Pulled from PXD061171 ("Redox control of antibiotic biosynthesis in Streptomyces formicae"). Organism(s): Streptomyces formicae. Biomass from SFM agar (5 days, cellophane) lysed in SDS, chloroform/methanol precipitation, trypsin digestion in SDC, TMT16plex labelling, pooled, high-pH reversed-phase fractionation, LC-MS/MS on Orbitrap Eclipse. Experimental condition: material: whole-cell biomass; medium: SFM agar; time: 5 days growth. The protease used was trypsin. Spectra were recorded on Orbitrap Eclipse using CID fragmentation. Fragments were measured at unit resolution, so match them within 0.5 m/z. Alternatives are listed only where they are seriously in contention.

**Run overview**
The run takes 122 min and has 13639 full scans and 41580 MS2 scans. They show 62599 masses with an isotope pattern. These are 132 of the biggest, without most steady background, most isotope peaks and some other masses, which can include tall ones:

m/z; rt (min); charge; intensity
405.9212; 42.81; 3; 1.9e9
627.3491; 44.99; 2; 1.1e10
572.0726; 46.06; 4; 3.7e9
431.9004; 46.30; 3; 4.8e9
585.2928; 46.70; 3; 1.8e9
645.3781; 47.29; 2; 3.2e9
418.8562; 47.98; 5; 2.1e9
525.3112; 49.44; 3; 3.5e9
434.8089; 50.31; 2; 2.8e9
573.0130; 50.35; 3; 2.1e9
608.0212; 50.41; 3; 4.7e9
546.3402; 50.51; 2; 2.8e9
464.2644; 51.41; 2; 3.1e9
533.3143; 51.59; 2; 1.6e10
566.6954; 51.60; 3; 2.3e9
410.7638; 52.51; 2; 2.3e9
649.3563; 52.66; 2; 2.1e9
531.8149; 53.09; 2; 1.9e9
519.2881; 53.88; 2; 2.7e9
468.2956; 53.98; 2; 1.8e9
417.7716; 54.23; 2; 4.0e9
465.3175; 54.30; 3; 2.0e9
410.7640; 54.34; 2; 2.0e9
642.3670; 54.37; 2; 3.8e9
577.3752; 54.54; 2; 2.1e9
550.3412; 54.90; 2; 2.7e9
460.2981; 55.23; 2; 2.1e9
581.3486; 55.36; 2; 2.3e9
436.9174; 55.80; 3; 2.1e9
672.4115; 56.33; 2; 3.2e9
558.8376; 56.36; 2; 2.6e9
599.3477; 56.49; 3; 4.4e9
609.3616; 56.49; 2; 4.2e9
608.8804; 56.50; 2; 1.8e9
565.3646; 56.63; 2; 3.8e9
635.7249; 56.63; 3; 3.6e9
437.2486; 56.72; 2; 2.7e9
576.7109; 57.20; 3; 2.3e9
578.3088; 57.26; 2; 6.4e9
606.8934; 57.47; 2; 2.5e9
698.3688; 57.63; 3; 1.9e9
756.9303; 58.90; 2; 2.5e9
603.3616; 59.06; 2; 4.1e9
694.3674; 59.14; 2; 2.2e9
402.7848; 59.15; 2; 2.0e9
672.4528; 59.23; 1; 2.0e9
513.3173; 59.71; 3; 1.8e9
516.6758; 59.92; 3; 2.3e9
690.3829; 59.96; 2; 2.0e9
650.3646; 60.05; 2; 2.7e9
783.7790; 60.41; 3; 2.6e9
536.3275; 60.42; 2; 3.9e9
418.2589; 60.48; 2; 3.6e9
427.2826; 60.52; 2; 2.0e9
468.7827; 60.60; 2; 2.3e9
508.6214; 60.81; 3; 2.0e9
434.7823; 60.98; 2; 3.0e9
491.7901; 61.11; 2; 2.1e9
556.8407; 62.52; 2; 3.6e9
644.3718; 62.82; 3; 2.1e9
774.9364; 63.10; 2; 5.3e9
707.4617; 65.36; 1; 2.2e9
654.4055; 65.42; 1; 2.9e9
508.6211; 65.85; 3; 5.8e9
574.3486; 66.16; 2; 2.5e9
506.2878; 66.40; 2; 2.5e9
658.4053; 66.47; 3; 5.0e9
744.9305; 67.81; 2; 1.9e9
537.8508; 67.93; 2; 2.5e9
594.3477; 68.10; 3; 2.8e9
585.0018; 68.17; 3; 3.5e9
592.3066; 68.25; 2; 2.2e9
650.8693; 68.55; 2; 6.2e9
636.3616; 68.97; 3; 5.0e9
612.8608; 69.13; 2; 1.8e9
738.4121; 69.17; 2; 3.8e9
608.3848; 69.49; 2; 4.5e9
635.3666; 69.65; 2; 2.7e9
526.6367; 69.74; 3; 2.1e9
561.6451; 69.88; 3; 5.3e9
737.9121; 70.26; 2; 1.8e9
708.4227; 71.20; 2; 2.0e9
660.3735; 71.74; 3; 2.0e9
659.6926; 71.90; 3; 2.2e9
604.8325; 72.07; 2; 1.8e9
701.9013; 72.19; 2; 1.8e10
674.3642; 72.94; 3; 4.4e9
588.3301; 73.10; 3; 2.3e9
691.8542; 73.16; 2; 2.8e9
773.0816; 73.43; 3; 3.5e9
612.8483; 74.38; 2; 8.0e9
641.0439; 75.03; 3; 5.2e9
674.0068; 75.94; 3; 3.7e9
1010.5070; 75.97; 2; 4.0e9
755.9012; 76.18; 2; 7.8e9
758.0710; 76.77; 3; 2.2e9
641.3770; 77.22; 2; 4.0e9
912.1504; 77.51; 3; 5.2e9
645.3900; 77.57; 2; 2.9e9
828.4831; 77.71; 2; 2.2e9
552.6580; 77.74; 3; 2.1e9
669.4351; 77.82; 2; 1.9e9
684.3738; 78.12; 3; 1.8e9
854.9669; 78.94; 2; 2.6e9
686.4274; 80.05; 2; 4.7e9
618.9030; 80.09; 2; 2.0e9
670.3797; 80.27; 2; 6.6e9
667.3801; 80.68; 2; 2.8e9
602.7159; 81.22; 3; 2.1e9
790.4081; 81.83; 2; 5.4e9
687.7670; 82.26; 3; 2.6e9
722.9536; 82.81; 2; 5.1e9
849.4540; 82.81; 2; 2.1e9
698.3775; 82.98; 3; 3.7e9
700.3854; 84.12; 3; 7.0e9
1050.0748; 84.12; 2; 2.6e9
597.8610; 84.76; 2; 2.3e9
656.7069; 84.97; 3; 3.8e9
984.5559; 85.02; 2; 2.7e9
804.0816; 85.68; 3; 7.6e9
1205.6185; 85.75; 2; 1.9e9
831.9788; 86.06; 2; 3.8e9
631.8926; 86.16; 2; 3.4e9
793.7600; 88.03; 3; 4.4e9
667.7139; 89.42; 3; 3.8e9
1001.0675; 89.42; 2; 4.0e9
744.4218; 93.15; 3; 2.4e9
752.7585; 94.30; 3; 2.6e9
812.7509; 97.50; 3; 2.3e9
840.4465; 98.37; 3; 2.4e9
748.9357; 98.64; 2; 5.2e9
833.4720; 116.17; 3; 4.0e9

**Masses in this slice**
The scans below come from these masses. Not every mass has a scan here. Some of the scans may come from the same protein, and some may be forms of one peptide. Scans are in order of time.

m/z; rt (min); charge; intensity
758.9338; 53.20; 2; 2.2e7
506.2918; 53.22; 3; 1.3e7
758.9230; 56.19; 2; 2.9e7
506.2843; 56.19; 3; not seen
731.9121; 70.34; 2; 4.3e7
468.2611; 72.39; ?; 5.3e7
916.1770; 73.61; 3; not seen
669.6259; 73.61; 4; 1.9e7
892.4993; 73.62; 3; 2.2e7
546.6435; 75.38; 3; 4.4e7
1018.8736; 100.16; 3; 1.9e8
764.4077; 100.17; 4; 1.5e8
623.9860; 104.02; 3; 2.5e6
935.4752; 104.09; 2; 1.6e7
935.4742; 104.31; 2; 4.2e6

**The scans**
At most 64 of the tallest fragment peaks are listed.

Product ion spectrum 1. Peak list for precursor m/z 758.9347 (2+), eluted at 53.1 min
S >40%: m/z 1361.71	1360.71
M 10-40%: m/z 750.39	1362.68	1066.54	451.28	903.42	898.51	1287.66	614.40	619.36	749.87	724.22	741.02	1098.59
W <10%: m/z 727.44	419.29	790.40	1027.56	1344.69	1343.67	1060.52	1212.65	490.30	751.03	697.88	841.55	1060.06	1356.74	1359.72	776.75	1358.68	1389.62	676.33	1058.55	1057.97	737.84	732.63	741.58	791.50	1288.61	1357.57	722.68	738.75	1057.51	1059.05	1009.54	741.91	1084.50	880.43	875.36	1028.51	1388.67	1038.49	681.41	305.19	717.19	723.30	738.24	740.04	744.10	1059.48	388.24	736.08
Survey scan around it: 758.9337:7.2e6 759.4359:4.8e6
Ion assignments:
451.28: y1
614.40: y2
727.44: y3
841.55: y4
898.51: y5
1027.56: y6
1098.59: y7
419.29: b1
490.30: b2
619.36: b3
676.33: b4
790.40: b5
903.42: b6
1066.54: b7
1009.54: y6-18
749.87: prec-18^2+
791.50: b5 isotope
1028.51: y6 isotope
Likeliest peptide: (tmtpro)-NAEGNLYK(tmtpro) [very strong]
Protein: Cellulosomal protein (KY5_6410c, A0A291QIP1)

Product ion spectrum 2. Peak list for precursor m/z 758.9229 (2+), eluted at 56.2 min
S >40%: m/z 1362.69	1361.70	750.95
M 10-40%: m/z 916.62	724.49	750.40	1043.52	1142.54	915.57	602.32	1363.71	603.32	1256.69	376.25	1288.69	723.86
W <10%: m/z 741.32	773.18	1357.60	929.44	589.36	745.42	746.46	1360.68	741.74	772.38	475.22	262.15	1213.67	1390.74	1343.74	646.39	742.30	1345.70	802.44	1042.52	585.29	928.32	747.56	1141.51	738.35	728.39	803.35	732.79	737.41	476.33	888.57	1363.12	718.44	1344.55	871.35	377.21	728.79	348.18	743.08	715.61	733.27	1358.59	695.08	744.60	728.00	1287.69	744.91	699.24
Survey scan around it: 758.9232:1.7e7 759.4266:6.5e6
Ion assignments:
262.15: y2
602.32: y6
772.38: y8
1042.52: y11
1141.51: y12
376.25: b1
475.22: b2
589.36: b3
646.39: b4
745.42: b5
802.44: b6
915.57: b7
585.29: y6-17
728.39: b5-17
348.18: a1
377.21: b1 isotope
Likeliest peptide: (tmtpro)-AVNGVGLPGGESR [very strong]
Protein: Cellulosomal protein (KY5_6410c, A0A291QIP1)

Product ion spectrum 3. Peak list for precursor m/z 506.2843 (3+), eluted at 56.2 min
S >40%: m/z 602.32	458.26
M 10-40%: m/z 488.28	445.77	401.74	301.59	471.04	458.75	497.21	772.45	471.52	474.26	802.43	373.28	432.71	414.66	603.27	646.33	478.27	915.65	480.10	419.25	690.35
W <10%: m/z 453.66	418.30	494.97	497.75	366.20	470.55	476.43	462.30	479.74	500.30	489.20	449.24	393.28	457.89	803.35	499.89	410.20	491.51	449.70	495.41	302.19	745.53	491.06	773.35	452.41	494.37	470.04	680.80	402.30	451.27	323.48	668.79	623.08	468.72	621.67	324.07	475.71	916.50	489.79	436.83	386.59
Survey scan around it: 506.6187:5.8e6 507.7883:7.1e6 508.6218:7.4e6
Same neutral mass as scan 2, in a different charge state and at about the same time. The peaks in common include scan 2's b4, b5, b6, b7, y6 and y8.
Ion assignments:
602.32: y6
301.59: y6^2+
772.45: y8
646.33: b4
745.53: b5
802.43: b6
401.74: b6^2+
915.65: b7
458.26: b7^2+
488.28: y5-17
373.28: y3-18 or b5^2+
489.20: y5-17 isotope
603.27: y6 isotope
773.35: y8 isotope
803.35: b6 isotope
916.50: b7 isotope
Likeliest peptide: (tmtpro)-AVNGVGLPGGESR [strong]
Protein: Cellulosomal protein (KY5_6410c, A0A291QIP1)

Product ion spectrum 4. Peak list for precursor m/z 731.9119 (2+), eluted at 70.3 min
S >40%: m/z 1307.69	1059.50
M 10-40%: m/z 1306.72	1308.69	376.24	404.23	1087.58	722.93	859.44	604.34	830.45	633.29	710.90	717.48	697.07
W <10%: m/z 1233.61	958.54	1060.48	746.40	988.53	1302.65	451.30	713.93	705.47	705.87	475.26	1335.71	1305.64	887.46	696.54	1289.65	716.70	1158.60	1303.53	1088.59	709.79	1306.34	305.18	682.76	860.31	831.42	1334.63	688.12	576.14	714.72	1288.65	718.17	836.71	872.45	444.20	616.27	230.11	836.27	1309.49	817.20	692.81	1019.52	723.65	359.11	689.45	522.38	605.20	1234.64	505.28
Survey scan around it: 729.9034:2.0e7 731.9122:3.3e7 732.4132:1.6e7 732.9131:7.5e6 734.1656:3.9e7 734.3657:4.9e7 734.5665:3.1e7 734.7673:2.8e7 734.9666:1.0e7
Ion assignments:
505.28: y5
576.14: y6
633.29: y7
746.40: y8
859.44: y9
988.53: y10
1059.50: y11
404.23: b1
475.26: b2
604.34: b3
717.48: b4
830.45: b5
887.46: b6
958.54: b7
1087.58: b8
1288.65: b11
376.24: a1 or y4
722.93: prec-18^2+
605.20: b3 isotope
831.42: b5 isotope
860.31: y9 isotope
1060.48: y11 isotope
1088.59: b8 isotope
Likeliest peptide: (tmtpro)-VAELIGAEGSGR [very strong]
Protein: Cellulosomal protein (KY5_6410c, A0A291QIP1)

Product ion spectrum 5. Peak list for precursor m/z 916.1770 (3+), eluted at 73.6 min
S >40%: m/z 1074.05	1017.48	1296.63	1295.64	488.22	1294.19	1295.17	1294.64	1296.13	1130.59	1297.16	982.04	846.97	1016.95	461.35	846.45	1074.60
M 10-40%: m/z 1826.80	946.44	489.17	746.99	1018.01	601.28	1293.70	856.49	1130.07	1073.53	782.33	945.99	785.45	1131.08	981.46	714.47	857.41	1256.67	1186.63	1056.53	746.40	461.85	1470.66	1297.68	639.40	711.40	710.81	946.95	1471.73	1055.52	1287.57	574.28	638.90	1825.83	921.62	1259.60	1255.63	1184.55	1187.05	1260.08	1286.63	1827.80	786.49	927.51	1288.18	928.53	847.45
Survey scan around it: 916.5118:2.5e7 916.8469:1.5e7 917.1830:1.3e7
Ion assignments:
488.22: y4
601.28: y5
714.47: y6
785.45: y7
856.49: y8
927.51: y9
1055.52: y10
1184.55: y11
1255.63: y12
1470.66: y15
1825.83: y18
1186.63: y20^2+
921.62: b3
574.28: b5^2+
638.90: b6^2+
711.40: b8^2+
746.40: b9^2+
782.33: b10^2+
846.97: b11^2+
946.44: b13^2+
982.04: b14^2+
1017.48: b15^2+
1074.05: b16^2+
1286.63: b20^2+
1259.60: b6-17
461.35: a2 or b3^2+
1130.07: b17^2+ or y19^2+
489.17: y4 isotope
786.49: y7 isotope
1471.73: y15 isotope
Likeliest peptide: (tmtpro)-ALK(tmtpro)PEEGSAAEQAAALLPESR [very strong]
Protein: NADPH-dependent F420 reductase (KY5_2261c, A0A291Q6D1)

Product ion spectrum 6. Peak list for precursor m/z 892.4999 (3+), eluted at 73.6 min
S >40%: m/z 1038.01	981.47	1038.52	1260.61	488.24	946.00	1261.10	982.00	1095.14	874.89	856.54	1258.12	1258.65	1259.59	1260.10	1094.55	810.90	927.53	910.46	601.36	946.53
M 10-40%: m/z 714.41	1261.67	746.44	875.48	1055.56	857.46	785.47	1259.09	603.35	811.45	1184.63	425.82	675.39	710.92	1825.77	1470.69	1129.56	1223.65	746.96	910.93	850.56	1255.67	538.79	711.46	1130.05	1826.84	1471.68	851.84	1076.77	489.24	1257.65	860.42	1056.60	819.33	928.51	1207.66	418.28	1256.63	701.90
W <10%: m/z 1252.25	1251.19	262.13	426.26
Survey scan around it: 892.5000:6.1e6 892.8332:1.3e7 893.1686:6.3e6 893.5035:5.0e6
Compared with scan 5, the neutral mass is about 71.03 Da lighter. The peaks in common include scan 5's y7, y8, y9, y10, y11, y12, y15 and y18. Moved by the same mass, divided by the ion's charge: that scan's b3 to 850.56 (b2 here), b5^2+ to 538.79 (b4^2+ here), b6^2+ to 603.35 (b5^2+ here), b8^2+ to 675.39 (b7^2+ here), b9^2+ to 710.92 (b8^2+ here).
Ion assignments:
262.13: y2
488.24: y4
601.36: y5
714.41: y6
785.47: y7
856.54: y8
927.53: y9
1055.56: y10
1184.63: y11
1255.67: y12
1470.69: y15
1825.77: y18
1129.56: y19^2+
418.28: b1
850.56: b2
425.82: b2^2+
1076.77: b4
538.79: b4^2+
603.35: b5^2+
675.39: b7^2+
710.92: b8^2+
746.44: b9^2+
810.90: b10^2+
874.89: b11^2+
910.46: b12^2+
946.00: b13^2+
981.47: b14^2+
1038.01: b15^2+
1094.55: b16^2+
1207.66: b18^2+
1251.19: b19^2+
489.24: y4 isotope
857.46: y8 isotope
928.51: y9 isotope
1056.60: y10 isotope
1256.63: y12 isotope
1471.68: y15 isotope
1826.84: y18 isotope
Likeliest peptide: (tmtpro)-LK(tmtpro)PEEGSAAEQAAALLPESR [very strong]
Protein: NADPH-dependent F420 reductase (KY5_2261c, A0A291Q6D1)

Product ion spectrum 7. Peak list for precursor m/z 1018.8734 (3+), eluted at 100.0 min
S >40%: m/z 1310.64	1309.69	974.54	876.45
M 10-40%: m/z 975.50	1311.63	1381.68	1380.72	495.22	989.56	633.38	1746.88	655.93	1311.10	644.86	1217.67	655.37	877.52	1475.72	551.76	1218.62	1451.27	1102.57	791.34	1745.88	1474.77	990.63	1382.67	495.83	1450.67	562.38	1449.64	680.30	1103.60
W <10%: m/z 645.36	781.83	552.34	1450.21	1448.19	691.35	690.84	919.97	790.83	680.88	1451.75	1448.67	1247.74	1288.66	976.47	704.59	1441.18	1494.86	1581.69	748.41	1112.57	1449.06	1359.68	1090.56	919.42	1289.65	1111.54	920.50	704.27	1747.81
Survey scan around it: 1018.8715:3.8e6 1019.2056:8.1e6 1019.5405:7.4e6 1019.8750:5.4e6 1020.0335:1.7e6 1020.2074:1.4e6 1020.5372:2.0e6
Ion assignments:
748.41: y6
877.52: y7
974.54: y8
1111.54: y9
1309.69: y11
655.37: y11^2+
1380.72: y12
691.35: y12^2+
791.34: y14^2+
919.97: y17^2+
1090.56: y20^2+
562.38: b3
633.38: b4
704.59: b5
876.45: b7
989.56: b8
1102.57: b9
1217.67: b10
1288.66: b11
644.86: b11^2+
1359.68: b12
1474.77: b13
1745.88: b16
1310.64: b24^2+
781.83: b14^2+ or y14-18^2+
975.50: y8 isotope
990.63: b8 isotope
1103.60: b9 isotope
1218.62: b10 isotope
1289.65: b11 isotope
1381.68: y12 isotope
Likeliest peptide: (tmtpro)-SVAAAGDIIDAADSLAPTHPELAEFLR [very strong]
Protein: Putative DNA-binding protein (KY5_4075c, A0A291QCA2)

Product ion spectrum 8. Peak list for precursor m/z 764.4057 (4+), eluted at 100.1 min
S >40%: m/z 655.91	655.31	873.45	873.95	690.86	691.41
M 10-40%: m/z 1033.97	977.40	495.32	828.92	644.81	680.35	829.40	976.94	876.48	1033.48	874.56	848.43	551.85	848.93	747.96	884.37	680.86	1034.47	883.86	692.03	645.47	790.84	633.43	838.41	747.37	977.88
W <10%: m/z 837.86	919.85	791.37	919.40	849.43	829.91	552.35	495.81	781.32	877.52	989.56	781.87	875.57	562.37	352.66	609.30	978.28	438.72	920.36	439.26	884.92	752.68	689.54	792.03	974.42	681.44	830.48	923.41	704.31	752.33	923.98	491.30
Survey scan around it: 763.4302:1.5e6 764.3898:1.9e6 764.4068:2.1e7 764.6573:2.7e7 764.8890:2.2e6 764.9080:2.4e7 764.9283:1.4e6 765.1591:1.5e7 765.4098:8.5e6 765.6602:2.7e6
Same neutral mass as scan 7, in a different charge state and at about the same time. Shared peaks include scan 7's b5, b7, b8, y8, y11^2+, y12^2+, y14^2+ and y17^2+.
Ion assignments:
974.42: y8
655.31: y11^2+
690.86: y12^2+
747.37: y13^2+
790.84: y14^2+
848.93: y15^2+
884.37: y16^2+
919.85: y17^2+
977.40: y18^2+
1033.97: y19^2+
491.30: b2
562.37: b3
633.43: b4
704.31: b5
876.48: b7
989.56: b8
781.32: b14^2+
838.41: b15^2+
873.45: b16^2+
828.92: b15-18^2+
Likeliest peptide: (tmtpro)-SVAAAGDIIDAADSLAPTHPELAEFLR [very strong]
Protein: Putative DNA-binding protein (KY5_4075c, A0A291QCA2)

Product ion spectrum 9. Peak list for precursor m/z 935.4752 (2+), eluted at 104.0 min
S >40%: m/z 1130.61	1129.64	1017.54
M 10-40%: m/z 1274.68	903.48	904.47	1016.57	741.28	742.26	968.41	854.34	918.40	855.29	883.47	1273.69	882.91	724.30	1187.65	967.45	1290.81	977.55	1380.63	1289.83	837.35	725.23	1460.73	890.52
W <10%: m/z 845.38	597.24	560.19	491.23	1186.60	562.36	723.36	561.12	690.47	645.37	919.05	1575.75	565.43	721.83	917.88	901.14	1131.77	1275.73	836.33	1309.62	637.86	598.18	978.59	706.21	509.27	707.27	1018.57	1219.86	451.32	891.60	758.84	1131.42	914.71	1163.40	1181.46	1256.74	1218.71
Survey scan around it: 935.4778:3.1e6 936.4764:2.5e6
Ion assignments:
597.24: y4
741.28: y6
854.34: y7
967.45: y8
491.23: b1
562.36: b2
690.47: b4
903.48: b6
1016.57: b7
1129.64: b8
1186.60: b9
1273.69: b10
724.30: y6-17
836.33: y7-18
837.35: y7-17
1256.74: b10-17
Likeliest peptide: (tmtpro)-WAGANVLLGSWDNY [very strong]
Protein: Cellulosomal protein (KY5_6410c, A0A291QIP1)

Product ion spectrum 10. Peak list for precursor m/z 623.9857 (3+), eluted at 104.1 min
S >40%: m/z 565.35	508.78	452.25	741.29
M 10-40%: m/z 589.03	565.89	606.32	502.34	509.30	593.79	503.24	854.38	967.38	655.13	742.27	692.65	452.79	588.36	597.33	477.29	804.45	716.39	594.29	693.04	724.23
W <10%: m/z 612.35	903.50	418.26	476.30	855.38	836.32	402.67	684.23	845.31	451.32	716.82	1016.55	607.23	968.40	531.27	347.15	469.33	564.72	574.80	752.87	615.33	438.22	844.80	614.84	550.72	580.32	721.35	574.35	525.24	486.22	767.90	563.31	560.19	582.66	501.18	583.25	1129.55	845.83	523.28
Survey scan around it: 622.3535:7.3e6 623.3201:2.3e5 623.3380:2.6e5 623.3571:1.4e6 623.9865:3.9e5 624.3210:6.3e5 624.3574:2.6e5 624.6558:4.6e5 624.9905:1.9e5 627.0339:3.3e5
Same neutral mass as scan 9, at another charge and at about the same time. Recurring here: that scan's b6, b7, b8, y4, y6, y7 and y8.
Ion assignments:
597.33: y4
684.23: y5
741.29: y6
854.38: y7
967.38: y8
804.45: b5
903.50: b6
452.25: b6^2+
1016.55: b7
508.78: b7^2+
1129.55: b8
565.35: b8^2+
593.79: b9^2+
845.31: b13^2+
724.23: y6-17
742.27: y6 isotope
855.38: y7 isotope
968.40: y8 isotope
Likeliest peptide: (tmtpro)-WAGANVLLGSWDNY [strong]
Protein: Cellulosomal protein (KY5_6410c, A0A291QIP1)

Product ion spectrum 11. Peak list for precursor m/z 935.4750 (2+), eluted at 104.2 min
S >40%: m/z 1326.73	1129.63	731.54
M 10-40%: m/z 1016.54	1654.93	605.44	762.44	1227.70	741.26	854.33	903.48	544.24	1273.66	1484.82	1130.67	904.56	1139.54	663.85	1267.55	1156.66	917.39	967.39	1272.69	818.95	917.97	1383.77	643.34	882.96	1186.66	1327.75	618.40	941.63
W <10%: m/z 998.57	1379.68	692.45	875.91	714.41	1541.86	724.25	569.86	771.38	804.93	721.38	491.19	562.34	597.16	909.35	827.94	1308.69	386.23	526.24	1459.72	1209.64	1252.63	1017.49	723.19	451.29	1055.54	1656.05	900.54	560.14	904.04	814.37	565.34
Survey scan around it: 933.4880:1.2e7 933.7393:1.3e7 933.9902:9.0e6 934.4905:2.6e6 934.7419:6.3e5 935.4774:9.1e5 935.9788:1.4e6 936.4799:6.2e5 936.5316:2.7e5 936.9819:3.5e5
Same neutral mass as scan 10, in a different charge state and at about the same time. The peaks in common include scan 10's b6, b7, b8, y4, y6, y7 and y8.
Ion assignments:
597.16: y4
741.26: y6
854.33: y7
967.39: y8
1308.69: y12
1379.68: y13
491.19: b1
562.34: b2
903.48: b6
1016.54: b7
1129.63: b8
1186.66: b9
1273.66: b10
1459.72: b11
723.19: y6-18
724.25: y6-17
544.24: b2-18
998.57: b7-18
1017.49: b7 isotope
1130.67: b8 isotope
Likeliest peptide: (tmtpro)-WAGANVLLGSWDNY [very strong]
Protein: Cellulosomal protein (KY5_6410c, A0A291QIP1)

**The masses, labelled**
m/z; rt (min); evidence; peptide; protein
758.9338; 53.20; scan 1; (tmtpro)-NAEGNLYK(tmtpro); Cellulosomal protein (A0A291QIP1)
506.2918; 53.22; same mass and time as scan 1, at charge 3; (tmtpro)-NAEGNLYK(tmtpro); Cellulosomal protein (A0A291QIP1)
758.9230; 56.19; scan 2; (tmtpro)-AVNGVGLPGGESR; Cellulosomal protein (A0A291QIP1)
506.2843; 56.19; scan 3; (tmtpro)-AVNGVGLPGGESR; Cellulosomal protein (A0A291QIP1)
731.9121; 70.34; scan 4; (tmtpro)-VAELIGAEGSGR; Cellulosomal protein (A0A291QIP1)
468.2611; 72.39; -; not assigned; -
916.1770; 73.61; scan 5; (tmtpro)-ALK(tmtpro)PEEGSAAEQAAALLPESR; NADPH-dependent F420 reductase (A0A291Q6D1)
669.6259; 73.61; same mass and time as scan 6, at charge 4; (tmtpro)-LK(tmtpro)PEEGSAAEQAAALLPESR; NADPH-dependent F420 reductase (A0A291Q6D1)
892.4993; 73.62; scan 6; (tmtpro)-LK(tmtpro)PEEGSAAEQAAALLPESR; NADPH-dependent F420 reductase (A0A291Q6D1)
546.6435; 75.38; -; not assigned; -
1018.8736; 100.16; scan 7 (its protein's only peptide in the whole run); (tmtpro)-SVAAAGDIIDAADSLAPTHPELAEFLR; Putative DNA-binding protein (A0A291QCA2) (rests on one peptide)
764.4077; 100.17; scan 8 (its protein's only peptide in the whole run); (tmtpro)-SVAAAGDIIDAADSLAPTHPELAEFLR; Putative DNA-binding protein (A0A291QCA2) (rests on one peptide)
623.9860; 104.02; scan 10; (tmtpro)-WAGANVLLGSWDNY; Cellulosomal protein (A0A291QIP1)
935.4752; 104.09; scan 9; (tmtpro)-WAGANVLLGSWDNY; Cellulosomal protein (A0A291QIP1)
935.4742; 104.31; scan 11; (tmtpro)-WAGANVLLGSWDNY; Cellulosomal protein (A0A291QIP1)

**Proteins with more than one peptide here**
- Scans 1, 2, 3, 4, 9, 10 and 11: 4 peptides of Cellulosomal protein (KY5_6410c, A0A291QIP1). These scans cover residues 261-268, 329-341, 363-376 and 484-495 of its 589 residues.
- Scans 5 and 6: 2 peptides of NADPH-dependent F420 reductase (KY5_2261c, A0A291Q6D1). These scans cover residues 135-155 of its 242 residues.